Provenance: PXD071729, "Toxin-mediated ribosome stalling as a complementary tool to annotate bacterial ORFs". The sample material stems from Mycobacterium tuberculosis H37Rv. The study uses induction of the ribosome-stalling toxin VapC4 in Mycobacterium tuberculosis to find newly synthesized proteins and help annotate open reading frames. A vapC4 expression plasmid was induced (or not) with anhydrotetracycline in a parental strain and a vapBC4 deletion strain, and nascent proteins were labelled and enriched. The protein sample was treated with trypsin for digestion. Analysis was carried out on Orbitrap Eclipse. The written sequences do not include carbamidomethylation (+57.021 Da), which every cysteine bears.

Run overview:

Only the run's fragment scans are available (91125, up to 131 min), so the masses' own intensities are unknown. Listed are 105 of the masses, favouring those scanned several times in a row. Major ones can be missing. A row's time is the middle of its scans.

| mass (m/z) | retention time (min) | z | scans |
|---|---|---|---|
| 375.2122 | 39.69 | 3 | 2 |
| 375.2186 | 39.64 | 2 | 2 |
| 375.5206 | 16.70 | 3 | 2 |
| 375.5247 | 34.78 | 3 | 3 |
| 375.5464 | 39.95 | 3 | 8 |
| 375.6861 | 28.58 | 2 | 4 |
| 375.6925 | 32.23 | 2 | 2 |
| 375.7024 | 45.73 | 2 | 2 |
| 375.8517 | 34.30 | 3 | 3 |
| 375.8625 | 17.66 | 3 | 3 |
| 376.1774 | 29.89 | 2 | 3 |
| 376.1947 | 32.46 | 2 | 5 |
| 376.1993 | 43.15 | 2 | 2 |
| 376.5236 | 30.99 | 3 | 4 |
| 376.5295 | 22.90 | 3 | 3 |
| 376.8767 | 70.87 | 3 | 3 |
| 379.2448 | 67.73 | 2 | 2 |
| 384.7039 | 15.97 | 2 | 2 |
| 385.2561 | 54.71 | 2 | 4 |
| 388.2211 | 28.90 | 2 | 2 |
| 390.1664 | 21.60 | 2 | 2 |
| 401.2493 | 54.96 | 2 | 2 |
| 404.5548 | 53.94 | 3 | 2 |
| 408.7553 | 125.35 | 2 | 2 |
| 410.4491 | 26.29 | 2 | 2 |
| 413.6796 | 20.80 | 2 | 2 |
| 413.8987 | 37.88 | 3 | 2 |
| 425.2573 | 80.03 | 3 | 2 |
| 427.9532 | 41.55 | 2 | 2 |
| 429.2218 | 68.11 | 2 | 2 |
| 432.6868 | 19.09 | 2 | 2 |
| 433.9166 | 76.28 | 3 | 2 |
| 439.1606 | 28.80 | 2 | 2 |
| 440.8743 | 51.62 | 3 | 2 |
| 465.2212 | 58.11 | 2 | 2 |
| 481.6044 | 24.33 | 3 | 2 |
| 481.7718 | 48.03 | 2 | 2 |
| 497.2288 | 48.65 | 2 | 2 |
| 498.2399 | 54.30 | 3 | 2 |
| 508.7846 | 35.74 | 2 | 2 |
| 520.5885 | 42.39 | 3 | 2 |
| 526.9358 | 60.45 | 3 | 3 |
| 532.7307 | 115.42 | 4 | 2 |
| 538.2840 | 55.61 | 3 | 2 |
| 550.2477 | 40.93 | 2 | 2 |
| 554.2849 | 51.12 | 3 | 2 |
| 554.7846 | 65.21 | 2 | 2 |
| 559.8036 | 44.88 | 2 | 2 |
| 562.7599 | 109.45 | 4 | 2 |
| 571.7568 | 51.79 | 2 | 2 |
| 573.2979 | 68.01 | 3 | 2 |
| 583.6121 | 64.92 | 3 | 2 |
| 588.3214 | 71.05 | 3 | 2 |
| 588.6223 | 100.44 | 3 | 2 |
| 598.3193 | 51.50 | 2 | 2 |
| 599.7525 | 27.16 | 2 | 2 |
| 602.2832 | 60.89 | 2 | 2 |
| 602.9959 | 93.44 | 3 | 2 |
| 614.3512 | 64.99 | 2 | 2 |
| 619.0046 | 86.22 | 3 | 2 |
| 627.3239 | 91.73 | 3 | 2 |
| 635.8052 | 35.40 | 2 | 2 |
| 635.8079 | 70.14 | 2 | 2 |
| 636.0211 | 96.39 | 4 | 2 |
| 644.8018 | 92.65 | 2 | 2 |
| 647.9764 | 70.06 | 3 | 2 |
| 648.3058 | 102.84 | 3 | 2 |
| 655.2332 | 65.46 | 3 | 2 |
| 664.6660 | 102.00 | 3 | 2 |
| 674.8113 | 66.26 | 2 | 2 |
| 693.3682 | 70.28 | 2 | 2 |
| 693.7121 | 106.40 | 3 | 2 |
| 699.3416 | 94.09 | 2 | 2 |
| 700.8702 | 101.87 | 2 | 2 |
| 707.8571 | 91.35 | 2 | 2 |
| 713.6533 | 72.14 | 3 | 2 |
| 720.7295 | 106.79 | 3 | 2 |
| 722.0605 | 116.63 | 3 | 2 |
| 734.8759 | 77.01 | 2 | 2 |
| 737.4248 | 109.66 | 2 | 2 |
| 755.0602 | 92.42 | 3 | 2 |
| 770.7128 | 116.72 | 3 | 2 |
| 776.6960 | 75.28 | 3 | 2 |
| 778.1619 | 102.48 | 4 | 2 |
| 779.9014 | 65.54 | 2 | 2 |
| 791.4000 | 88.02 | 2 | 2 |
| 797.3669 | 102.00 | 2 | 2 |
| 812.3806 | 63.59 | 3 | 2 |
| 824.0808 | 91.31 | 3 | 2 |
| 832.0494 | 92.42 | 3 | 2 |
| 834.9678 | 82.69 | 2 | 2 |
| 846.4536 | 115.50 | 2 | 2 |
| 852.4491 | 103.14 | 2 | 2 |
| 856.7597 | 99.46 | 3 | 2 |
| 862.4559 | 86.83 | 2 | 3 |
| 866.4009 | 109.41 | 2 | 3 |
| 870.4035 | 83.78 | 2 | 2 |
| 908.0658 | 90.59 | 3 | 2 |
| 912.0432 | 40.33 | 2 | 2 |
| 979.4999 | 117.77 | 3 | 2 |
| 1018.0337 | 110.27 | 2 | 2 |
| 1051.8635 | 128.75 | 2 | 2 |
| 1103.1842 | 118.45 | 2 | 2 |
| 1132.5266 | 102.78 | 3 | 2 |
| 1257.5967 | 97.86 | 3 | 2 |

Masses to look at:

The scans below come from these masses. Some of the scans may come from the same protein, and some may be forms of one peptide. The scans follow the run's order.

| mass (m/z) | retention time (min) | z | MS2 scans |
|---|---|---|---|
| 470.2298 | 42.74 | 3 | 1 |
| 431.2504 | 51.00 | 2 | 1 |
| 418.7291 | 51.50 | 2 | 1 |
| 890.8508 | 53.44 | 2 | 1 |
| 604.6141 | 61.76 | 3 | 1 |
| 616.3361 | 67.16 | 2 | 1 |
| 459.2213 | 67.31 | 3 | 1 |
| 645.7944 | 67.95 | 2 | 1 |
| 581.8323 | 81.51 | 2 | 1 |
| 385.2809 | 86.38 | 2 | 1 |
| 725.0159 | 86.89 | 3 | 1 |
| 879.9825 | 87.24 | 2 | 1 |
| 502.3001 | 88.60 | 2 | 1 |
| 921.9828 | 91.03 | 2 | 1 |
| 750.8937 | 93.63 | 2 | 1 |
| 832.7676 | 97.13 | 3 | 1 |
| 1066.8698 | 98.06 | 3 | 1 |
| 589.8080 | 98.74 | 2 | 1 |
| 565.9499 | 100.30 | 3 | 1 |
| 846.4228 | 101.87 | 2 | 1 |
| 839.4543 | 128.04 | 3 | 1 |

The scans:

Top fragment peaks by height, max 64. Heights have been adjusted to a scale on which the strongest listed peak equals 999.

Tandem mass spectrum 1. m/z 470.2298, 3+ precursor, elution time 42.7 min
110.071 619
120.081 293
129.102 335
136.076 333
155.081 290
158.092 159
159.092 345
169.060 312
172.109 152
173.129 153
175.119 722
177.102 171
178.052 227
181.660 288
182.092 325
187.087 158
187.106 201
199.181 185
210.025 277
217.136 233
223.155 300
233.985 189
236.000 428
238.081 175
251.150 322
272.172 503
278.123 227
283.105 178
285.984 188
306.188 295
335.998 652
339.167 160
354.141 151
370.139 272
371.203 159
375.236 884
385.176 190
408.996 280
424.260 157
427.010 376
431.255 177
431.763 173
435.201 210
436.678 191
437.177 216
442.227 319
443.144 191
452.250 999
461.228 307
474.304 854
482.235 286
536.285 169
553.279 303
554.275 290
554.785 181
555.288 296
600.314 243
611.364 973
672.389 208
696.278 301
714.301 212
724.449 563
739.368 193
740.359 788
Best candidate: EGNSCHIHVSLR - almost certain
From: Probable glutamine synthetase GlnA4 (Glutamine synthase) (GS-II) (glnA4, I6X5K1)
Fragment ions:
110.071 619 H immonium
120.081 293 ?
129.102 335 ?
136.076 333 ?
155.081 290 ?
158.092 159 y1-NH3+
159.092 345 ?
169.060 312 b2-H2O+
172.109 152 ?
173.129 153 ?
175.119 722 y1+
177.102 171 ?
178.052 227 ?
181.660 288 ?
182.092 325 ?
187.087 158 ?
187.106 201 ?
199.181 185 ?
210.025 277 ?
217.136 233 ?
223.155 300 ?
233.985 189 ?
236.000 428 ?
238.081 175 ?
251.150 322 ?
272.172 503 ?
278.123 227 ?
283.105 178 b3-H2O+
285.984 188 ?
306.188 295 y5++
335.998 652 ?
339.167 160 ?
354.141 151 ?
370.139 272 b4-H2O+
371.203 159 ?
375.236 884 y3+
385.176 190 ?
408.996 280 ?
424.260 157 ?
427.010 376 ?
431.255 177 y7++
431.763 173 ?
435.201 210 ?
436.678 191 ?
437.177 216 ?
442.227 319 ?
443.144 191 ?
452.250 999 ?
461.228 307 ?
474.304 854 y4+
482.235 286 ?
536.285 169 ?
553.279 303 ?
554.275 290 ?
554.785 181 y9++
555.288 296 ?
600.314 243 ?
611.364 973 y5+
672.389 208 ?
696.278 301 ?
714.301 212 ?
724.449 563 y6+
739.368 193 ?
740.359 788 ?

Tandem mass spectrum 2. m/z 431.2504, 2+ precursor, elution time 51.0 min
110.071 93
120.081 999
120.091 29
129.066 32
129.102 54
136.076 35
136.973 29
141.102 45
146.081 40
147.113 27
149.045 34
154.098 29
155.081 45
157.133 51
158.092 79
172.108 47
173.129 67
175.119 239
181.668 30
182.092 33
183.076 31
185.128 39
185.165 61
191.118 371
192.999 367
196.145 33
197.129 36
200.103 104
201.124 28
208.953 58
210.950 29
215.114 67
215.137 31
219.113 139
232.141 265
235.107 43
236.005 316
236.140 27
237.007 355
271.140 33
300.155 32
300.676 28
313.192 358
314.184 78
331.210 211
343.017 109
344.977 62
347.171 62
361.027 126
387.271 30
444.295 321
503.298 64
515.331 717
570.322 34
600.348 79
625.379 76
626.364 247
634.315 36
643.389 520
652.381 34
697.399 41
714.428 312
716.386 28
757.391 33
Best candidate: FAQALVGR - almost certain
From: Aspartate carbamoyltransferase catalytic subunit (pyrB, P9WIT7)
Fragment ions:
110.071 93 ?
120.081 999 F immonium
120.091 29 ?
129.066 32 ?
129.102 54 ?
136.076 35 ?
136.973 29 ?
141.102 45 ?
146.081 40 ?
147.113 27 ?
149.045 34 ?
154.098 29 ?
155.081 45 ?
157.133 51 internal-AL-CO
158.092 79 y1-NH3+
172.108 47 internal-AQ-CO
173.129 67 ?
175.119 239 y1+
181.668 30 ?
182.092 33 ?
183.076 31 ?
185.128 39 internal-AL
185.165 61 ?
191.118 371 a2+
192.999 367 ?
196.145 33 ?
197.129 36 ?
200.103 104 internal-AQ
201.124 28 ?
208.953 58 ?
210.950 29 ?
215.114 67 y2-NH3+
215.137 31 ?
219.113 139 b2+
232.141 265 y2+
235.107 43 ?
236.005 316 ?
236.140 27 ?
237.007 355 ?
271.140 33 internal-AQA
300.155 32 ?
300.676 28 ?
313.192 358 ?
314.184 78 y3-NH3+
331.210 211 y3+
343.017 109 ?
344.977 62 ?
347.171 62 b3+
361.027 126 ?
387.271 30 ?
444.295 321 y4+
503.298 64 ?
515.331 717 y5+
570.322 34 ?
600.348 79 ?
625.379 76 ?
626.364 247 y6-NH3+
634.315 36 ?
643.389 520 y6+
652.381 34 ?
697.399 41 y7-NH3+
714.428 312 y7+
716.386 28 ?
757.391 33 ?

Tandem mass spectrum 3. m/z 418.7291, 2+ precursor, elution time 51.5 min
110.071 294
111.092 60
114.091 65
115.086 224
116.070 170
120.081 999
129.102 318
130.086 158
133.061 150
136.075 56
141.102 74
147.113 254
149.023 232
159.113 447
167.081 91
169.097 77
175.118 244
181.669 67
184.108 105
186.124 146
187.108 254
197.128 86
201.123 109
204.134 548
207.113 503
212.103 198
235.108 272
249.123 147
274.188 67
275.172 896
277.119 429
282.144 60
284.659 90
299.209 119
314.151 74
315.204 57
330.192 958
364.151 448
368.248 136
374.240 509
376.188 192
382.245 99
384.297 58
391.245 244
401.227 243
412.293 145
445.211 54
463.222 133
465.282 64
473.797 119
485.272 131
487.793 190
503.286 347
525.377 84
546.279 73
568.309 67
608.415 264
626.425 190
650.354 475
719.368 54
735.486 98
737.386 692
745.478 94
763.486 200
Best candidate: VSFEVAGK - almost certain
From: Aspartate carbamoyltransferase catalytic subunit (pyrB, P9WIT7)
Fragment ions:
110.071 294 ?
111.092 60 ?
114.091 65 ?
115.086 224 ?
116.070 170 ?
120.081 999 F immonium
129.102 318 y1-H2O+
130.086 158 y1-NH3+
133.061 150 ?
136.075 56 ?
141.102 74 ?
147.113 254 y1+
149.023 232 ?
159.113 447 a2+
167.081 91 ?
169.097 77 b2-H2O+
175.118 244 ?
181.669 67 ?
184.108 105 ?
186.124 146 y2-H2O+
187.108 254 b2+
197.128 86 ?
201.123 109 ?
204.134 548 y2+
207.113 503 internal-SF-CO
212.103 198 ?
235.108 272 internal-SF
249.123 147 internal-FE-CO
274.188 67 ?
275.172 896 y3+
277.119 429 internal-FE
282.144 60 ?
284.659 90 ?
299.209 119 ?
314.151 74 ?
315.204 57 ?
330.192 958 ?
364.151 448 internal-SFE
368.248 136 ?
374.240 509 y4+
376.188 192 internal-FEV
382.245 99 ?
384.297 58 ?
391.245 244 ?
401.227 243 ?
412.293 145 ?
445.211 54 b4-H2O+
463.222 133 b4+
465.282 64 ?
473.797 119 ?
485.272 131 y5-H2O+
487.793 190 ?
503.286 347 y5+
525.377 84 ?
546.279 73 ?
568.309 67 ?
608.415 264 ?
626.425 190 ?
650.354 475 y6+
719.368 54 y7-H2O+
735.486 98 ?
737.386 692 y7+
745.478 94 ?
763.486 200 ?

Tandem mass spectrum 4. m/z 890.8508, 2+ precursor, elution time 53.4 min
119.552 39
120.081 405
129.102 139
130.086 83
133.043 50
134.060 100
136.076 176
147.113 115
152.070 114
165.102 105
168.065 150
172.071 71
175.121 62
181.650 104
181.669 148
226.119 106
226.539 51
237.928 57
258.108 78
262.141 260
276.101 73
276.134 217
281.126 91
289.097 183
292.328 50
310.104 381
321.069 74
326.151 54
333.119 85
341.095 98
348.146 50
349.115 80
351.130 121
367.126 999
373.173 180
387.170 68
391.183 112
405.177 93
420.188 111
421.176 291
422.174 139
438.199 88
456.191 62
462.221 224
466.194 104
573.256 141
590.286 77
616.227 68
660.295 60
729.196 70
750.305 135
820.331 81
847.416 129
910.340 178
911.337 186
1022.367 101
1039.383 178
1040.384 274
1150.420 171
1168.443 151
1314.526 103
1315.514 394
Best candidate: none found

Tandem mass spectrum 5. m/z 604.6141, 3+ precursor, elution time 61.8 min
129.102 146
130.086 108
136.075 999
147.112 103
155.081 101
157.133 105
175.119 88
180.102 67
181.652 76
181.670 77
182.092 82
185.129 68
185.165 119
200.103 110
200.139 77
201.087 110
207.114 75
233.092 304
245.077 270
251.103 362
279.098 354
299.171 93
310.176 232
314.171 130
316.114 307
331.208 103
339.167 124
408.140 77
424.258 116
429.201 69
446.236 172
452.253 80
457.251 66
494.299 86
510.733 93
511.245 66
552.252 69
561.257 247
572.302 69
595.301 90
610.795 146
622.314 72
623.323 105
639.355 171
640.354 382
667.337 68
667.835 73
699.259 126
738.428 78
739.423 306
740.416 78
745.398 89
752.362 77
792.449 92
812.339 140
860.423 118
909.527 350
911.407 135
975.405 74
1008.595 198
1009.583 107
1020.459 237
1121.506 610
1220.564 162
Best candidate: YDEALVTCDNHAIYK - almost certain
From: Probable glutamine synthetase GlnA4 (Glutamine synthase) (GS-II) (glnA4, I6X5K1)
Fragment ions:
129.102 146 y1-H2O+
130.086 108 y1-NH3+
136.075 999 Y immonium
147.112 103 y1+
155.081 101 ?
157.133 105 internal-AL-CO
175.119 88 ?
180.102 67 ?
181.652 76 ?
181.670 77 ?
182.092 82 ?
185.129 68 internal-AL
185.165 119 ?
200.103 110 ?
200.139 77 ?
201.087 110 internal-EA
207.114 75 ?
233.092 304 ?
245.077 270 internal-DE
251.103 362 a2+
279.098 354 b2+
299.171 93 ?
310.176 232 y2+
314.171 130 internal-EAL
316.114 307 internal-DEA
331.208 103 ?
339.167 124 ?
408.140 77 b3+
424.258 116 ?
429.201 69 internal-DEAL
446.236 172 ?
452.253 80 ?
457.251 66 ?
494.299 86 y4+
510.733 93 y8++
511.245 66 ?
552.252 69 y9-H2O++
561.257 247 y9++
572.302 69 ?
595.301 90 ?
610.795 146 y10++
622.314 72 ?
623.323 105 ?
639.355 171 ?
640.354 382 ?
667.337 68 y11++
667.835 73 y11++ isotope
699.259 126 ?
738.428 78 ?
739.423 306 ?
740.416 78 ?
745.398 89 y6+
752.362 77 ?
792.449 92 ?
812.339 140 ?
860.423 118 y7+
909.527 350 ?
911.407 135 ?
975.405 74 ?
1008.595 198 ?
1009.583 107 ?
1020.459 237 y8+
1121.506 610 y9+
1220.564 162 y10+
Further peaks fit a co-eluting peptide: QAVGIVPPNGVR/2 at m/z 603.85, with y1+ 175.119, b2+ 200.103, b3+ 299.171, y3+ 331.208, y6+ 639.355, y7+ 738.428

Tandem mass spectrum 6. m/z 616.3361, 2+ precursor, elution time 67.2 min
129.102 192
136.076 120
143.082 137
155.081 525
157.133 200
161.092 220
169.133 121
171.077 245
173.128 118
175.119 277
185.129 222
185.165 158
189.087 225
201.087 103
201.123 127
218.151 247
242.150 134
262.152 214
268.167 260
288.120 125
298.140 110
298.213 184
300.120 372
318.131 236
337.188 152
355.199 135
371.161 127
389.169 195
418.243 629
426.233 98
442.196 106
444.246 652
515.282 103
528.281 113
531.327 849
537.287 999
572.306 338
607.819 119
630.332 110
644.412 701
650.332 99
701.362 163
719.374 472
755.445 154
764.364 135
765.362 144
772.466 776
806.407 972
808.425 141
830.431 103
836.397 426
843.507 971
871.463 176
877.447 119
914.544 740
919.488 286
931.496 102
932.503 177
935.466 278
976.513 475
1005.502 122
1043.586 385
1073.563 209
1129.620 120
Best candidate: TSEAAQILGVSR - almost certain
From: Possible transcriptional regulatory protein (Rv0744c, O53807)
Fragment ions:
129.102 192 ?
136.076 120 ?
143.082 137 internal-AA
155.081 525 ?
157.133 200 ?
161.092 220 a2+
169.133 121 ?
171.077 245 b2-H2O+
173.128 118 ?
175.119 277 y1+
185.129 222 ?
185.165 158 ?
189.087 225 b2+
201.087 103 internal-EA
201.123 127 ?
218.151 247 ?
242.150 134 internal-QI
262.152 214 y2+
268.167 260 ?
288.120 125 internal-SEA
298.140 110 ?
298.213 184 ?
300.120 372 b3-H2O+
318.131 236 b3+
337.188 152 ?
355.199 135 ?
371.161 127 b4-H2O+
389.169 195 b4+
418.243 629 y4+
426.233 98 ?
442.196 106 b5-H2O+
444.246 652 ?
515.282 103 ?
528.281 113 ?
531.327 849 y5+
537.287 999 ?
572.306 338 ?
607.819 119 precursor-NH3++
630.332 110 ?
644.412 701 y6+
650.332 99 ?
701.362 163 ?
719.374 472 ?
755.445 154 y7-NH3+
764.364 135 ?
765.362 144 ?
772.466 776 y7+
806.407 972 ?
808.425 141 ?
830.431 103 ?
836.397 426 ?
843.507 971 y8+
871.463 176 ?
877.447 119 ?
914.544 740 y9+
919.488 286 ?
931.496 102 ?
932.503 177 ?
935.466 278 ?
976.513 475 ?
1005.502 122 ?
1043.586 385 y10+
1073.563 209 ?
1129.620 120 ?
Further peaks fit a co-eluting peptide: GTPGLSFGAPEAK/2 at m/z 616.32, with y2+ 218.151, b5+ 426.233, y4+ 444.246, y5+ 515.282, y6+ 572.306, y7+ 719.374, y8+ 806.407, y9+ 919.488, y10+ 976.513, y11+ 1073.563

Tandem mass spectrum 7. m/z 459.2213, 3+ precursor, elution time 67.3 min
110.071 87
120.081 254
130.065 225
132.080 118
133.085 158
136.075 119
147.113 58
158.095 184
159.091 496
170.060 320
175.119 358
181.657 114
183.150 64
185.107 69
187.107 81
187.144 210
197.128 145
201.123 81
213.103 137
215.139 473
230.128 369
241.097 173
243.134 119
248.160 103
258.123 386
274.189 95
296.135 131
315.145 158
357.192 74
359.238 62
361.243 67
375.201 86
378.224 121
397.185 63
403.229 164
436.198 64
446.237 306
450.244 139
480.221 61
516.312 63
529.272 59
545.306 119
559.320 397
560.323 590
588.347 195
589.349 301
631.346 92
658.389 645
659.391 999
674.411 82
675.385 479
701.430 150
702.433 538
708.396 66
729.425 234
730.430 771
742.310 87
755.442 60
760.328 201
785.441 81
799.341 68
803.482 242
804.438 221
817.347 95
Best candidate: SEDHYLDIEVR - highly likely
From: DUF402 domain-containing protein (Rv1632c, O06149)
Fragment ions:
110.071 87 H immonium
120.081 254 ?
130.065 225 ?
132.080 118 ?
133.085 158 ?
136.075 119 Y immonium
147.113 58 ?
158.095 184 y1-NH3+
159.091 496 ?
170.060 320 ?
175.119 358 y1+
181.657 114 ?
183.150 64 ?
185.107 69 ?
187.107 81 ?
187.144 210 ?
197.128 145 ?
201.123 81 ?
213.103 137 ?
215.139 473 ?
230.128 369 ?
241.097 173 ?
243.134 119 ?
248.160 103 ?
258.123 386 ?
274.189 95 y2+
296.135 131 ?
315.145 158 ?
357.192 74 ?
359.238 62 ?
361.243 67 ?
375.201 86 ?
378.224 121 ?
397.185 63 ?
403.229 164 y3+
436.198 64 ?
446.237 306 ?
450.244 139 ?
480.221 61 ?
516.312 63 y4+
529.272 59 ?
545.306 119 ?
559.320 397 ?
560.323 590 ?
588.347 195 ?
589.349 301 ?
631.346 92 y5+
658.389 645 ?
659.391 999 ?
674.411 82 ?
675.385 479 ?
701.430 150 ?
702.433 538 ?
708.396 66 ?
729.425 234 ?
730.430 771 ?
742.310 87 ?
755.442 60 ?
760.328 201 ?
785.441 81 ?
799.341 68 ?
803.482 242 ?
804.438 221 ?
817.347 95 ?
Further peaks fit a co-eluting peptide: WAVLAAER/2 at m/z 458.26, with b2+ 258.123, b3+ 357.192, y3+ 375.201, y4+ 446.237, y5+ 559.320, y6+ 658.389, y7+ 729.425

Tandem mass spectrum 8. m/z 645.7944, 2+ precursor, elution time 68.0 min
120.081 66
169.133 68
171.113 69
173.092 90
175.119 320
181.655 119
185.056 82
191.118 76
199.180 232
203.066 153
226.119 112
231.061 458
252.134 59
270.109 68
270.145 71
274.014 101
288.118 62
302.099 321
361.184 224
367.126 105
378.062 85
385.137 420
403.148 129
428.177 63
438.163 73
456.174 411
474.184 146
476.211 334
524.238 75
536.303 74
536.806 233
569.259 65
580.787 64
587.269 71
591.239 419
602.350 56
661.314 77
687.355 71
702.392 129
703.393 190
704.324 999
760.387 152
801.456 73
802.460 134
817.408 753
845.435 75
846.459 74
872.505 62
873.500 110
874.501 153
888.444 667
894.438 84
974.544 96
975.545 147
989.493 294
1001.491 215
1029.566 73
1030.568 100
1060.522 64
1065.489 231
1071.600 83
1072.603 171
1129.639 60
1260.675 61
Best candidate: DDATAILDDADR - almost certain
From: Aspartate carbamoyltransferase catalytic subunit (pyrB, P9WIT7)
Fragment ions:
120.081 66 ?
169.133 68 ?
171.113 69 ?
173.092 90 internal-AT
175.119 320 y1+
181.655 119 ?
185.056 82 ?
191.118 76 ?
199.180 232 ?
203.066 153 a2+
226.119 112 ?
231.061 458 b2+
252.134 59 ?
270.109 68 internal-DAT-H2O
270.145 71 ?
274.014 101 ?
288.118 62 internal-DAT
302.099 321 b3+
361.184 224 y3+
367.126 105 ?
378.062 85 ?
385.137 420 b4-H2O+
403.148 129 b4+
428.177 63 ?
438.163 73 ?
456.174 411 b5-H2O+
474.184 146 b5+
476.211 334 y4+
524.238 75 ?
536.303 74 ?
536.806 233 ?
569.259 65 b6-H2O+
580.787 64 ?
587.269 71 b6+
591.239 419 y5+
602.350 56 ?
661.314 77 ?
687.355 71 ?
702.392 129 ?
703.393 190 ?
704.324 999 y6+
760.387 152 ?
801.456 73 ?
802.460 134 ?
817.408 753 y7+
845.435 75 ?
846.459 74 ?
872.505 62 ?
873.500 110 ?
874.501 153 ?
888.444 667 y8+
894.438 84 ?
974.544 96 ?
975.545 147 ?
989.493 294 y9+
1001.491 215 ?
1029.566 73 ?
1030.568 100 ?
1060.522 64 y10+
1065.489 231 ?
1071.600 83 ?
1072.603 171 ?
1129.639 60 ?
1260.675 61 ?

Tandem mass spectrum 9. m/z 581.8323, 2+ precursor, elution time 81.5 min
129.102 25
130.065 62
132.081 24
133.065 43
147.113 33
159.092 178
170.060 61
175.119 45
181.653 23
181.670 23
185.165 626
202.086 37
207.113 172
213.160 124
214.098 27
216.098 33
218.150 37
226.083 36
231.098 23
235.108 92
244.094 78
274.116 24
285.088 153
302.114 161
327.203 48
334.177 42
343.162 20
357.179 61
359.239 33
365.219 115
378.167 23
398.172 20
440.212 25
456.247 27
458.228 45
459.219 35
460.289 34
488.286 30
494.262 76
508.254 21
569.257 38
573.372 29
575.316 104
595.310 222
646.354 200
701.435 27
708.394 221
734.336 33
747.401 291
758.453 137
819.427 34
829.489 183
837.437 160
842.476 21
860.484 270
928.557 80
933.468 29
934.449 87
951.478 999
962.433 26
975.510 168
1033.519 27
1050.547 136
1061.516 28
Best candidate: SFVAGQLATLR - highly likely
From: Probable glutamine synthetase GlnA4 (Glutamine synthase) (GS-II) (glnA4, I6X5K1)
Fragment ions:
129.102 25 ?
130.065 62 ?
132.081 24 ?
133.065 43 ?
147.113 33 ?
159.092 178 ?
170.060 61 ?
175.119 45 y1+
181.653 23 ?
181.670 23 ?
185.165 626 ?
202.086 37 ?
207.113 172 a2+
213.160 124 ?
214.098 27 ?
216.098 33 ?
218.150 37 ?
226.083 36 ?
231.098 23 ?
235.108 92 b2+
244.094 78 ?
274.116 24 ?
285.088 153 ?
302.114 161 ?
327.203 48 ?
334.177 42 b3+
343.162 20 ?
357.179 61 ?
359.239 33 ?
365.219 115 ?
378.167 23 ?
398.172 20 ?
440.212 25 ?
456.247 27 ?
458.228 45 ?
459.219 35 ?
460.289 34 y4+
488.286 30 ?
494.262 76 ?
508.254 21 ?
569.257 38 ?
573.372 29 y5+
575.316 104 ?
595.310 222 ?
646.354 200 ?
701.435 27 y6+
708.394 221 ?
734.336 33 ?
747.401 291 ?
758.453 137 y7+
819.427 34 ?
829.489 183 y8+
837.437 160 ?
842.476 21 ?
860.484 270 ?
928.557 80 y9+
933.468 29 ?
934.449 87 ?
951.478 999 ?
962.433 26 ?
975.510 168 ?
1033.519 27 ?
1050.547 136 ?
1061.516 28 ?
Further peaks fit a co-eluting peptide: WDLTASELAR/2 at m/z 581.30, with b2+ 302.114, y3+ 359.239, y4+ 488.286, y5+ 575.316, y6+ 646.354, y7+ 747.401, y8+ 860.484, y9+ 975.510

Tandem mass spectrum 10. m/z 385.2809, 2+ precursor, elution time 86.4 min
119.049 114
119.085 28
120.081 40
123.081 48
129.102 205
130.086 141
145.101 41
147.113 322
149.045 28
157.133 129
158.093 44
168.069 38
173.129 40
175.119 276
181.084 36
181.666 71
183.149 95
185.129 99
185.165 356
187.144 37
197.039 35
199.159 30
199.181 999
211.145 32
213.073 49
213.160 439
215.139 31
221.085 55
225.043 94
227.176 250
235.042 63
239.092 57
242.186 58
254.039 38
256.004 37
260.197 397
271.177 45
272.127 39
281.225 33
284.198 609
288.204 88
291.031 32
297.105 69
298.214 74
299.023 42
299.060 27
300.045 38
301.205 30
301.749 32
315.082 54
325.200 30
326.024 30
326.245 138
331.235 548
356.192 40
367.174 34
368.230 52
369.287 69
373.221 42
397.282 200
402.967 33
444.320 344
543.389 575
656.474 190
Best candidate: LLVIALK - almost certain
From: Dihydrolipoyllysine-residue acyltransferase component of branched-chain alpha-ketoacid dehydrogenase complex (bkdC, O06159)
Fragment ions:
119.049 114 ?
119.085 28 ?
120.081 40 ?
123.081 48 ?
129.102 205 y1-H2O+
130.086 141 y1-NH3+
145.101 41 ?
147.113 322 y1+
149.045 28 ?
157.133 129 internal-IA-CO
158.093 44 ?
168.069 38 ?
173.129 40 ?
175.119 276 ?
181.084 36 ?
181.666 71 ?
183.149 95 ?
185.129 99 internal-IA
185.165 356 internal-LV-CO
187.144 37 ?
197.039 35 ?
199.159 30 ?
199.181 999 a2+
211.145 32 ?
213.073 49 ?
213.160 439 internal-LV
215.139 31 ?
221.085 55 ?
225.043 94 ?
227.176 250 b2+
235.042 63 ?
239.092 57 ?
242.186 58 y2-H2O+
254.039 38 ?
256.004 37 ?
260.197 397 y2+
271.177 45 ?
272.127 39 ?
281.225 33 ?
284.198 609 internal-VIA
288.204 88 ?
291.031 32 ?
297.105 69 ?
298.214 74 internal-IAL
299.023 42 ?
299.060 27 ?
300.045 38 ?
301.205 30 ?
301.749 32 ?
315.082 54 ?
325.200 30 ?
326.024 30 ?
326.245 138 b3+
331.235 548 y3+
356.192 40 ?
367.174 34 ?
368.230 52 ?
369.287 69 ?
373.221 42 ?
397.282 200 internal-LVIA
402.967 33 ?
444.320 344 y4+
543.389 575 y5+
656.474 190 y6+

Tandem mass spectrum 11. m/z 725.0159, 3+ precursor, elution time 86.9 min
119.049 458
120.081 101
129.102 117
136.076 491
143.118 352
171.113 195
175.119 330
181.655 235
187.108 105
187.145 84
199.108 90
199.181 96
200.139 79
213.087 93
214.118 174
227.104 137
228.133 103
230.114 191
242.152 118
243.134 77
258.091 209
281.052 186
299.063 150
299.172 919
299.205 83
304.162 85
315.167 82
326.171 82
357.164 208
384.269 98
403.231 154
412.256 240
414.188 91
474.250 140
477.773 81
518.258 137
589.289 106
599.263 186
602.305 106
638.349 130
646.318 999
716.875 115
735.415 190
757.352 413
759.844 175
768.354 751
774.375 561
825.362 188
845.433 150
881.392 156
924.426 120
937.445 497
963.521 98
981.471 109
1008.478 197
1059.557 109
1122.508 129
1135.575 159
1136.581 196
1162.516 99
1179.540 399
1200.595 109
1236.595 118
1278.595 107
Best candidate: GLQLPEPCVGNAYQGADVER - almost certain
From: Probable glutamine synthetase GlnA4 (Glutamine synthase) (GS-II) (glnA4, I6X5K1)
Fragment ions:
119.049 458 ?
120.081 101 ?
129.102 117 ?
136.076 491 Y immonium
143.118 352 a2+
171.113 195 b2+
175.119 330 y1+
181.655 235 ?
187.108 105 ?
187.145 84 ?
199.108 90 internal-PE-CO
199.181 96 ?
200.139 79 ?
213.087 93 ?
214.118 174 ?
227.104 137 internal-PE
228.133 103 ?
230.114 191 ?
242.152 118 internal-LQ
243.134 77 ?
258.091 209 internal-PC
281.052 186 ?
299.063 150 ?
299.172 919 b3+
299.205 83 ?
304.162 85 y2+
315.167 82 ?
326.171 82 ?
357.164 208 ?
384.269 98 ?
403.231 154 y3+
412.256 240 b4+
414.188 91 ?
474.250 140 ?
477.773 81 ?
518.258 137 y4+
589.289 106 y5+
599.263 186 internal-PCVGNA
602.305 106 ?
638.349 130 b6+
646.318 999 y6+
716.875 115 ?
735.415 190 b7+
757.352 413 y7-NH3+
759.844 175 y14-NH3++
768.354 751 y14++
774.375 561 y7+
825.362 188 ?
845.433 150 ?
881.392 156 y16++
924.426 120 ?
937.445 497 y8+
963.521 98 ?
981.471 109 ?
1008.478 197 y9+
1059.557 109 ?
1122.508 129 y10+
1135.575 159 ?
1136.581 196 ?
1162.516 99 y11-NH3+
1179.540 399 y11+
1200.595 109 ?
1236.595 118 b12+
1278.595 107 y12+

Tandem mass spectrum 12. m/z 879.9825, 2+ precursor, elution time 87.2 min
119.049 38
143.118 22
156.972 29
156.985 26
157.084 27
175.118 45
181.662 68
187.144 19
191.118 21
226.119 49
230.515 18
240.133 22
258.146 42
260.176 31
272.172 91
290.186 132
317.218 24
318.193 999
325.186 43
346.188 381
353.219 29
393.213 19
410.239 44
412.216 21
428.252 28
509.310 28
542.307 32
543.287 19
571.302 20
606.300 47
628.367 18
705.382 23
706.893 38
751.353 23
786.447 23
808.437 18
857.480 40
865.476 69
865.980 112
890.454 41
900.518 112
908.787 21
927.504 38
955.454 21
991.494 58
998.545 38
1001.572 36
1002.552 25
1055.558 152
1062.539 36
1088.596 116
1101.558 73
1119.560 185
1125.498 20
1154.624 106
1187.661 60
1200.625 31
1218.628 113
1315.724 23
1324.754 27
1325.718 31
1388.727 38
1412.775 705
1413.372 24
Best candidate: GLSIGIVGATGQVGQVM[Oxidation]R - almost certain
From: Aspartate-semialdehyde dehydrogenase (asd, P9WNX5)
Fragment ions:
119.049 38 ?
143.118 22 a2+
156.972 29 ?
156.985 26 ?
157.084 27 ?
175.118 45 y1+
181.662 68 ?
187.144 19 ?
191.118 21 ?
226.119 49 ?
230.515 18 ?
240.133 22 b3-H2O+
258.146 42 b3+
260.176 31 ?
272.172 91 ?
290.186 132 ?
317.218 24 ?
318.193 999 ?
325.186 43 ?
346.188 381 ?
353.219 29 b4-H2O+
393.213 19 ?
410.239 44 b5-H2O+
412.216 21 ?
428.252 28 b5+
509.310 28 ?
542.307 32 y5-CH4SO+
543.287 19 ?
571.302 20 ?
606.300 47 y5+
628.367 18 ?
705.382 23 ?
706.893 38 ?
751.353 23 ?
786.447 23 ?
808.437 18 ?
857.480 40 ?
865.476 69 ?
865.980 112 ?
890.454 41 y8+
900.518 112 ?
908.787 21 ?
927.504 38 y9-CH4SO+
955.454 21 ?
991.494 58 y9+
998.545 38 y10-CH4SO+
1001.572 36 ?
1002.552 25 ?
1055.558 152 y11-CH4SO+
1062.539 36 y10+
1088.596 116 ?
1101.558 73 y11-H2O+
1119.560 185 y11+
1125.498 20 ?
1154.624 106 y12-CH4SO+
1187.661 60 ?
1200.625 31 y12-H2O+
1218.628 113 y12+
1315.724 23 ?
1324.754 27 ?
1325.718 31 ?
1388.727 38 y14+
1412.775 705 ?
1413.372 24 ?

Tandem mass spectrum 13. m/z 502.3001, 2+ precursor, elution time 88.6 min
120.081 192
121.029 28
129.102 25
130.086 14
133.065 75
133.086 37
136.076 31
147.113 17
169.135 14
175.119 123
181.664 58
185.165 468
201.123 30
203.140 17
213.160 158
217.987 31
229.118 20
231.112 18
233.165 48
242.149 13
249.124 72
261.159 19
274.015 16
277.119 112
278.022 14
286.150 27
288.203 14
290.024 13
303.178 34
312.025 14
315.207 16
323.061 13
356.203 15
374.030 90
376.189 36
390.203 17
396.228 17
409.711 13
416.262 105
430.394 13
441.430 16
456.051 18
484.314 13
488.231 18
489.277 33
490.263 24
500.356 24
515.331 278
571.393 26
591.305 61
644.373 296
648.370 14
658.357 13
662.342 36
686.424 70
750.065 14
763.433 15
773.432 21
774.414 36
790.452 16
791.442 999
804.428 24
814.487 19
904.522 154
Best candidate: VLFEVLQR - almost certain
From: Alpha-ketoglutarate-dependent sulfate ester dioxygenase (Rv3406, P9WKZ1)
Fragment ions:
120.081 192 F immonium
121.029 28 ?
129.102 25 ?
130.086 14 ?
133.065 75 ?
133.086 37 ?
136.076 31 ?
147.113 17 ?
169.135 14 ?
175.119 123 y1+
181.664 58 ?
185.165 468 a2+
201.123 30 internal-EV-CO
203.140 17 ?
213.160 158 b2+
217.987 31 ?
229.118 20 internal-EV
231.112 18 ?
233.165 48 internal-LF-CO
242.149 13 internal-LQ
249.124 72 internal-FE-CO
261.159 19 internal-LF
274.015 16 ?
277.119 112 internal-FE
278.022 14 ?
286.150 27 y2-NH3+
288.203 14 ?
290.024 13 ?
303.178 34 y2+
312.025 14 ?
315.207 16 ?
323.061 13 ?
356.203 15 ?
374.030 90 ?
376.189 36 internal-FEV
390.203 17 internal-LFE
396.228 17 y6++
409.711 13 ?
416.262 105 y3+
430.394 13 ?
441.430 16 ?
456.051 18 ?
484.314 13 ?
488.231 18 ?
489.277 33 b4+
490.263 24 ?
500.356 24 ?
515.331 278 y4+
571.393 26 ?
591.305 61 ?
644.373 296 y5+
648.370 14 ?
658.357 13 ?
662.342 36 ?
686.424 70 ?
750.065 14 ?
763.433 15 ?
773.432 21 y6-H2O+
774.414 36 y6-NH3+
790.452 16 ?
791.442 999 y6+
804.428 24 ?
814.487 19 ?
904.522 154 y7+

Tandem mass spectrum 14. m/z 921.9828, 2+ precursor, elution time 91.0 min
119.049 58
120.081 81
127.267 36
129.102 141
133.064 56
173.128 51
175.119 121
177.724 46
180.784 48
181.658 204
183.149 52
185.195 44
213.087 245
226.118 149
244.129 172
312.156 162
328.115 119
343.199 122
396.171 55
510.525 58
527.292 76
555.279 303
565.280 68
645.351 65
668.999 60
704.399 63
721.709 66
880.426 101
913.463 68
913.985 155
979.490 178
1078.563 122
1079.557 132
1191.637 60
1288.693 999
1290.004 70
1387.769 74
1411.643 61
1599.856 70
Best candidate: KDPDVPLVVSEVNFER - almost certain
From: Aspartate-semialdehyde dehydrogenase (asd, P9WNX5)
Fragment ions:
119.049 58 ?
120.081 81 F immonium
127.267 36 ?
129.102 141 ?
133.064 56 ?
173.128 51 ?
175.119 121 y1+
177.724 46 ?
180.784 48 ?
181.658 204 ?
183.149 52 ?
185.195 44 ?
213.087 245 internal-DP
226.118 149 b2-H2O+
244.129 172 b2+
312.156 162 internal-PDV
328.115 119 internal-DPD
343.199 122 ?
396.171 55 ?
510.525 58 ?
527.292 76 ?
555.279 303 b5+
565.280 68 y4+
645.351 65 ?
668.999 60 ?
704.399 63 ?
721.709 66 ?
880.426 101 y7+
913.463 68 precursor-NH3++
913.985 155 ?
979.490 178 y8+
1078.563 122 y9+
1079.557 132 y9+ isotope
1191.637 60 y10+
1288.693 999 y11+
1290.004 70 ?
1387.769 74 y12+
1411.643 61 ?
1599.856 70 y14+

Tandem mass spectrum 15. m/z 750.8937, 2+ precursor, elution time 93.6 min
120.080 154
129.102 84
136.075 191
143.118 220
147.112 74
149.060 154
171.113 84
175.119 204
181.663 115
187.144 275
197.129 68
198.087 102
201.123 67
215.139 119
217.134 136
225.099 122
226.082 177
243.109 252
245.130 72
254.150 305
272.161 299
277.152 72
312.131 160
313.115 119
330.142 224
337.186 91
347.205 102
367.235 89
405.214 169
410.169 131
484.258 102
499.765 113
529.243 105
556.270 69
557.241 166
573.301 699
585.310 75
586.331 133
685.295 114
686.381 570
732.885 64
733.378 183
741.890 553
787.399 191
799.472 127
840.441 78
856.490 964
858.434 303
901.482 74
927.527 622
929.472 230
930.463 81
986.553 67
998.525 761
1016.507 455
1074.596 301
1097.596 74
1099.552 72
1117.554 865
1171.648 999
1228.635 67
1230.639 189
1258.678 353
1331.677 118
Best candidate: QNSPFAGILPEATR - almost certain
From: Possible transcriptional regulatory protein (Rv0744c, O53807)
Fragment ions:
120.080 154 F immonium
129.102 84 ?
136.075 191 ?
143.118 220 internal-GI-CO
147.112 74 ?
149.060 154 ?
171.113 84 internal-GI
175.119 204 y1+
181.663 115 ?
187.144 275 ?
197.129 68 ?
198.087 102 ?
201.123 67 ?
215.139 119 ?
217.134 136 internal-PF-CO
225.099 122 b2-H2O+
226.082 177 b2-NH3+
243.109 252 b2+
245.130 72 internal-PF
254.150 305 ?
272.161 299 ?
277.152 72 ?
312.131 160 b3-H2O+
313.115 119 b3-NH3+
330.142 224 b3+
337.186 91 ?
347.205 102 y3+
367.235 89 ?
405.214 169 ?
410.169 131 b4-NH3+
484.258 102 ?
499.765 113 ?
529.243 105 ?
556.270 69 y5-NH3+
557.241 166 b5-NH3+
573.301 699 y5+
585.310 75 ?
586.331 133 y11++
685.295 114 b7-NH3+
686.381 570 y6+
732.885 64 ?
733.378 183 ?
741.890 553 precursor-H2O++
787.399 191 ?
799.472 127 y7+
840.441 78 ?
856.490 964 y8+
858.434 303 ?
901.482 74 ?
927.527 622 y9+
929.472 230 ?
930.463 81 ?
986.553 67 ?
998.525 761 ?
1016.507 455 ?
1074.596 301 y10+
1097.596 74 ?
1099.552 72 ?
1117.554 865 ?
1171.648 999 y11+
1228.635 67 ?
1230.639 189 ?
1258.678 353 y12+
1331.677 118 ?

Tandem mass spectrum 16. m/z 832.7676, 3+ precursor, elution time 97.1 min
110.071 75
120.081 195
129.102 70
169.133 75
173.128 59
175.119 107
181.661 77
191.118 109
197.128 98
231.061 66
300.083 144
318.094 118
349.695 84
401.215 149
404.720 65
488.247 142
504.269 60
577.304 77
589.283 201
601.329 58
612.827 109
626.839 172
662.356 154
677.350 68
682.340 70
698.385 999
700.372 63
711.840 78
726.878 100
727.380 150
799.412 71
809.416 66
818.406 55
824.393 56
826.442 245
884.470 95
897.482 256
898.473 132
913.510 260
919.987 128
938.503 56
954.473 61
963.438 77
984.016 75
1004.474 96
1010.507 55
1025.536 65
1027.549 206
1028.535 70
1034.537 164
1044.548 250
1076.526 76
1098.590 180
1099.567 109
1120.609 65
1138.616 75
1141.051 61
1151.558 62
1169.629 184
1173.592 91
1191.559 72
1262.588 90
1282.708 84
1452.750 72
Best candidate: VPVFTGHSLSINAEFAQPLSPER - almost certain
From: Aspartate-semialdehyde dehydrogenase (asd, P9WNX5)
Fragment ions:
110.071 75 H immonium
120.081 195 F immonium
129.102 70 ?
169.133 75 a2+
173.128 59 ?
175.119 107 y1+
181.661 77 ?
191.118 109 ?
197.128 98 b2+
231.061 66 ?
300.083 144 ?
318.094 118 ?
349.695 84 y6++
401.215 149 y3+
404.720 65 y7-H2O++
488.247 142 y4+
504.269 60 b10-H2O++
577.304 77 ?
589.283 201 ?
601.329 58 b6+
612.827 109 ?
626.839 172 b12++
662.356 154 b13++
677.350 68 ?
682.340 70 ?
698.385 999 y6+
700.372 63 ?
711.840 78 ?
726.878 100 b14++
727.380 150 y13-H2O++
799.412 71 ?
809.416 66 y7-NH3+
818.406 55 ?
824.393 56 ?
826.442 245 y7+
884.470 95 ?
897.482 256 y8+
898.473 132 ?
913.510 260 ?
919.987 128 ?
938.503 56 b9+
954.473 61 ?
963.438 77 ?
984.016 75 ?
1004.474 96 ?
1010.507 55 ?
1025.536 65 b10+
1027.549 206 ?
1028.535 70 ?
1034.537 164 ?
1044.548 250 y9+
1076.526 76 ?
1098.590 180 ?
1099.567 109 ?
1120.609 65 b11-H2O+
1138.616 75 b11+
1141.051 61 ?
1151.558 62 ?
1169.629 184 ?
1173.592 91 y10+
1191.559 72 ?
1262.588 90 ?
1282.708 84 ?
1452.750 72 b14+

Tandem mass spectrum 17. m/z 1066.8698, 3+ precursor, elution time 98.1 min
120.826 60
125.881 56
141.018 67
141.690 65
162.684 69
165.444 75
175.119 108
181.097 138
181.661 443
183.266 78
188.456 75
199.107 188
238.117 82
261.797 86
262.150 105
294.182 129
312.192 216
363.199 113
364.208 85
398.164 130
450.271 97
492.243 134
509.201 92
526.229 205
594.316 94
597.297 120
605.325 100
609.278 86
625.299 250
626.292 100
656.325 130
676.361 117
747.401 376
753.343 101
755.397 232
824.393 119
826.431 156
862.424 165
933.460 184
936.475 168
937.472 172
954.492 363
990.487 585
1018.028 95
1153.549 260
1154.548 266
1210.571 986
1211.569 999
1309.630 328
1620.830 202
Best candidate: IDTGPTAVAQPNGEGAVPTLVGYGADAAIETSR - almost certain
From: a variant or close relative of Dihydrolipoyllysine-residue acyltransferase component of branched-chain alpha-ketoacid dehydrogenase complex (bkdC, O06159)
Fragment ions:
120.826 60 ?
125.881 56 ?
141.018 67 ?
141.690 65 ?
162.684 69 ?
165.444 75 ?
175.119 108 y1+
181.097 138 internal-PT-H2O
181.661 443 ?
183.266 78 ?
188.456 75 ?
199.107 188 internal-PT
238.117 82 ?
261.797 86 ?
262.150 105 y2+
294.182 129 internal-PTL-H2O
312.192 216 internal-PTL
363.199 113 y3+
364.208 85 ?
398.164 130 internal-PNGE
450.271 97 ?
492.243 134 y4+
509.201 92 ?
526.229 205 internal-PNGEGA
594.316 94 ?
597.297 120 ?
605.325 100 y5+
609.278 86 ?
625.299 250 ?
626.292 100 ?
656.325 130 b7+
676.361 117 y6+
747.401 376 y7+
753.343 101 ?
755.397 232 b8+
824.393 119 ?
826.431 156 b9+
862.424 165 y8+
933.460 184 y9+
936.475 168 b10-H2O+
937.472 172 b10-NH3+
954.492 363 b10+
990.487 585 y10+
1018.028 95 ?
1153.549 260 y11+
1154.548 266 y11+ isotope
1210.571 986 y12+
1211.569 999 y12+ isotope
1309.630 328 y13+
1620.830 202 y16+

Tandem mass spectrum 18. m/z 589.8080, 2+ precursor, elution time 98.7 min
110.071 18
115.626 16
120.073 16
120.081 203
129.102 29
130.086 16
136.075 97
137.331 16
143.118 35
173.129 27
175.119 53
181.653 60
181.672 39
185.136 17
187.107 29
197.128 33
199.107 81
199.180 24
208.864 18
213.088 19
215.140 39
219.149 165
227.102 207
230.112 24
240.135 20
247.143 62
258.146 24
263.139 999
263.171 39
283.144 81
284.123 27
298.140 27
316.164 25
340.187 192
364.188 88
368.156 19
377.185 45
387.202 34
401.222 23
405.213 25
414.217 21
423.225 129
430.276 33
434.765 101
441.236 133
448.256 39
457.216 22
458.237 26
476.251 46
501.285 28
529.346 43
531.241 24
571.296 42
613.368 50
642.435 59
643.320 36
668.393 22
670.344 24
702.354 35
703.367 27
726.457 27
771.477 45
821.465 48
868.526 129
Best candidate: FVSAAPEITPF - almost certain
From: Dihydrolipoyllysine-residue acyltransferase component of branched-chain alpha-ketoacid dehydrogenase complex (bkdC, O06159)
Fragment ions:
110.071 18 ?
115.626 16 ?
120.073 16 ?
120.081 203 F immonium
129.102 29 ?
130.086 16 ?
136.075 97 ?
137.331 16 ?
143.118 35 ?
173.129 27 ?
175.119 53 ?
181.653 60 ?
181.672 39 ?
185.136 17 ?
187.107 29 internal-VS
197.128 33 internal-IT-H2O
199.107 81 internal-TP
199.180 24 ?
208.864 18 ?
213.088 19 ?
215.140 39 internal-IT
219.149 165 a2+
227.102 207 internal-PE
230.112 24 internal-SAA
240.135 20 internal-AAP
247.143 62 b2+
258.146 24 internal-VSA
263.139 999 y2+
263.171 39 ?
283.144 81 ?
284.123 27 ?
298.140 27 internal-APE
316.164 25 b3-H2O+
340.187 192 internal-PEI
364.188 88 y3+
368.156 19 ?
377.185 45 ?
387.202 34 b4-H2O+
401.222 23 ?
405.213 25 b4+
414.217 21 ?
423.225 129 ?
430.276 33 ?
434.765 101 ?
441.236 133 internal-PEIT
448.256 39 a5+
457.216 22 ?
458.237 26 b5-H2O+
476.251 46 b5+
501.285 28 ?
529.346 43 ?
531.241 24 ?
571.296 42 ?
613.368 50 ?
642.435 59 ?
643.320 36 ?
668.393 22 ?
670.344 24 ?
702.354 35 ?
703.367 27 y6+
726.457 27 ?
771.477 45 ?
821.465 48 ?
868.526 129 ?

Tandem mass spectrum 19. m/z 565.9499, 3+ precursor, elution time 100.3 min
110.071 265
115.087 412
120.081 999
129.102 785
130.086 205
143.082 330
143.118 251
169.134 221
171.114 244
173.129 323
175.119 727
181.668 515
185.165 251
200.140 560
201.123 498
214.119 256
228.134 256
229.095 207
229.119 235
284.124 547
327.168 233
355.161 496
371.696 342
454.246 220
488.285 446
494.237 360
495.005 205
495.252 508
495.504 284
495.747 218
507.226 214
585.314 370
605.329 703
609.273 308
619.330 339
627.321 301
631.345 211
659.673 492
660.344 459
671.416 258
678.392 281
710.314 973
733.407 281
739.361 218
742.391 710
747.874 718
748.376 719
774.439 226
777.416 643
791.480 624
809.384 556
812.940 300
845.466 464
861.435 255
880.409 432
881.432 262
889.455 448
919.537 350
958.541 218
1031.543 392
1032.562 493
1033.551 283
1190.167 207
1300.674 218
Best candidate: VELAAFNAAVTDW[Trp->Kynurenin]ER - highly likely
From: Probable glutamine synthetase GlnA4 (Glutamine synthase) (GS-II) (glnA4, I6X5K1)
Fragment ions:
110.071 265 ?
115.087 412 ?
120.081 999 F immonium
129.102 785 ?
130.086 205 ?
143.082 330 ?
143.118 251 ?
169.134 221 ?
171.114 244 ?
173.129 323 ?
175.119 727 y1+
181.668 515 ?
185.165 251 ?
200.140 560 ?
201.123 498 a2+
214.119 256 ?
228.134 256 ?
229.095 207 ?
229.119 235 b2+
284.124 547 ?
327.168 233 ?
355.161 496 ?
371.696 342 ?
454.246 220 ?
488.285 446 ?
494.237 360 y3+
495.005 205 ?
495.252 508 ?
495.504 284 ?
495.747 218 ?
507.226 214 ?
585.314 370 ?
605.329 703 ?
609.273 308 y4+
619.330 339 ?
627.321 301 ?
631.345 211 b6+
659.673 492 ?
660.344 459 ?
671.416 258 ?
678.392 281 ?
710.314 973 y5+
733.407 281 ?
739.361 218 ?
742.391 710 ?
747.874 718 ?
748.376 719 ?
774.439 226 ?
777.416 643 ?
791.480 624 ?
809.384 556 y6+
812.940 300 ?
845.466 464 ?
861.435 255 ?
880.409 432 y7+
881.432 262 ?
889.455 448 ?
919.537 350 ?
958.541 218 ?
1031.543 392 ?
1032.562 493 ?
1033.551 283 ?
1190.167 207 ?
1300.674 218 ?

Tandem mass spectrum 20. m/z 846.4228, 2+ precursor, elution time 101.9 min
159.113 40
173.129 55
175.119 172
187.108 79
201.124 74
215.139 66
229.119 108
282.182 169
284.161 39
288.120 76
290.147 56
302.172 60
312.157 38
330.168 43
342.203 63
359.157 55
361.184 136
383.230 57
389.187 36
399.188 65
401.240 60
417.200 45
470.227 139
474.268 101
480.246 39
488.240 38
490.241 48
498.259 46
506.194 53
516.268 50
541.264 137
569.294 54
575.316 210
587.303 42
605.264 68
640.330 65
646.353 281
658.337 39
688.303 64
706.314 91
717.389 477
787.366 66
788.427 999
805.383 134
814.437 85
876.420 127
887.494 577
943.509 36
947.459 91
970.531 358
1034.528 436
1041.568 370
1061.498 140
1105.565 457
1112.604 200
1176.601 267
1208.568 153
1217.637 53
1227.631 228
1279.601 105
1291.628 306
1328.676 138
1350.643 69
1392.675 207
Relative to scan 19, this peptide measures about 4.00 Da lighter. Recurring here: scan 19's b2+ and y1+. Shifted by that mass: that scan's y3+ to 490.241, y4+ to 605.264, y5+ to 706.314, y6+ to 805.383, y7+ to 876.420.
Best candidate: VELAAFNAAVTDWER - almost certain
From: Probable glutamine synthetase GlnA4 (Glutamine synthase) (GS-II) (glnA4, I6X5K1)
Fragment ions:
159.113 40 ?
173.129 55 ?
175.119 172 y1+
187.108 79 ?
201.124 74 a2+
215.139 66 ?
229.119 108 b2+
282.182 169 ?
284.161 39 ?
288.120 76 ?
290.147 56 ?
302.172 60 ?
312.157 38 ?
330.168 43 ?
342.203 63 b3+
359.157 55 ?
361.184 136 ?
383.230 57 ?
389.187 36 ?
399.188 65 ?
401.240 60 ?
417.200 45 ?
470.227 139 ?
474.268 101 ?
480.246 39 ?
488.240 38 ?
490.241 48 y3+
498.259 46 ?
506.194 53 ?
516.268 50 ?
541.264 137 ?
569.294 54 ?
575.316 210 ?
587.303 42 ?
605.264 68 y4+
640.330 65 ?
646.353 281 ?
658.337 39 ?
688.303 64 y5-H2O+
706.314 91 y5+
717.389 477 ?
787.366 66 y6-H2O+
788.427 999 ?
805.383 134 y6+
814.437 85 ?
876.420 127 y7+
887.494 577 ?
943.509 36 ?
947.459 91 y8+
970.531 358 ?
1034.528 436 ?
1041.568 370 ?
1061.498 140 y9+
1105.565 457 ?
1112.604 200 ?
1176.601 267 ?
1208.568 153 y10+
1217.637 53 ?
1227.631 228 ?
1279.601 105 y11+
1291.628 306 ?
1328.676 138 ?
1350.643 69 y12+
1392.675 207 ?
Further peaks fit a co-eluting peptide: VSITDAAM[Oxidation]VAAATLADR/2 at m/z 846.44, with b2+ 187.108, y2+ 290.147, y3+ 361.184, b4+ 401.240, y4+ 474.268, b5+ 516.268, y5+ 575.316, b6+ 587.303, y6+ 646.353, b7+ 658.337, y7+ 717.389, y8+ 788.427, y9+ 887.494, y10+ 1034.528, y11+ 1105.565, y12+ 1176.601, y13+ 1291.628, y14+ 1392.675

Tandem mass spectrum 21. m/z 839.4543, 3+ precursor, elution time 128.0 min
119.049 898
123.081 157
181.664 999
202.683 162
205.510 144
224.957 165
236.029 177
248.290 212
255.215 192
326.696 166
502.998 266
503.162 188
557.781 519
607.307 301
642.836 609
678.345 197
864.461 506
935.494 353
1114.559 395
Best candidate: VPGGDVNQYLAVAALIAGGLYGIER - about even
From: Probable glutamine synthetase GlnA4 (Glutamine synthase) (GS-II) (glnA4, I6X5K1), if the peptide is right
Fragment ions:
119.049 898 ?
123.081 157 ?
181.664 999 ?
202.683 162 ?
205.510 144 ?
224.957 165 ?
236.029 177 ?
248.290 212 ?
255.215 192 ?
326.696 166 ?
502.998 266 ?
503.162 188 ?
557.781 519 ?
607.307 301 ?
642.836 609 ?
678.345 197 ?
864.461 506 y8+
935.494 353 y9+
1114.559 395 b11+

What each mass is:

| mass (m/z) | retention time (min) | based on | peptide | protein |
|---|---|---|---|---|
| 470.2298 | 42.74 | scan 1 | EGNSCHIHVSLR | glnA4 |
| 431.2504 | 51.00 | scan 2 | FAQALVGR | pyrB |
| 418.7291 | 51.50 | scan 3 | VSFEVAGK | pyrB |
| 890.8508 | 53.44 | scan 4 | unassigned | - |
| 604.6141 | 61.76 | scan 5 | YDEALVTCDNHAIYK | glnA4 |
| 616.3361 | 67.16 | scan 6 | TSEAAQILGVSR | Possible transcriptional regulatory protein (O53807) |
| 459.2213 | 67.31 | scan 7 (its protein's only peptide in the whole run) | SEDHYLDIEVR | DUF402 domain-containing protein (O06149) (rests on one peptide) |
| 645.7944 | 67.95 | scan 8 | DDATAILDDADR | pyrB |
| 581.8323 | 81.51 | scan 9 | SFVAGQLATLR | glnA4 |
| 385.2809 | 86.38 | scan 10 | LLVIALK | bkdC |
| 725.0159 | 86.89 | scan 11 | GLQLPEPCVGNAYQGADVER | glnA4 |
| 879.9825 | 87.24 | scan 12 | GLSIGIVGATGQVGQVM[Oxidation]R | asd |
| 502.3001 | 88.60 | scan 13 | VLFEVLQR | Rv3406 |
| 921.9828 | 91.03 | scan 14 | KDPDVPLVVSEVNFER | asd |
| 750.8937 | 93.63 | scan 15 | QNSPFAGILPEATR | Possible transcriptional regulatory protein (O53807) |
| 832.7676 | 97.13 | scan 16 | VPVFTGHSLSINAEFAQPLSPER | asd |
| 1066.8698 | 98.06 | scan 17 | IDTGPTAVAQPNGEGAVPTLVGYGADAAIETSR | a variant or close relative of bkdC |
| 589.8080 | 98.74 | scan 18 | FVSAAPEITPF | bkdC |
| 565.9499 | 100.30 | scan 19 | VELAAFNAAVTDW[Trp->Kynurenin]ER | glnA4 |
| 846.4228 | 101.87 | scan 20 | VELAAFNAAVTDWER | glnA4 |
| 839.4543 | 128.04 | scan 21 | VPGGDVNQYLAVAALIAGGLYGIER (uncertain) | glnA4, if the peptide is right |

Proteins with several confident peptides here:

- Scans 1, 5, 9, 11, 19 and 20: 5 peptides of Probable glutamine synthetase GlnA4 (Glutamine synthase) (GS-II) (glnA4, I6X5K1). These scans cover residues 222-236, 260-271, 294-304, 381-400 and 436-450 of its 457 residues. Scan 21 may belong here too.
- Scans 2, 3 and 8: 3 peptides of Aspartate carbamoyltransferase catalytic subunit (pyrB, P9WIT7). These scans cover residues 15-34 and 60-67 of its 319 residues.
- Scans 6 and 15: 2 peptides of Possible transcriptional regulatory protein (Rv0744c, O53807). These scans cover residues 7-18 and 134-147 of its 168 residues.
- Scans 10, 17 and 18: 3 peptides of Dihydrolipoyllysine-residue acyltransferase component of branched-chain alpha-ketoacid dehydrogenase complex (bkdC, O06159) or of its close relatives.
- Scans 12, 14 and 16: 3 peptides of Aspartate-semialdehyde dehydrogenase (asd, P9WNX5). These scans cover residues 2-19, 100-115 and 250-272 of its 345 residues.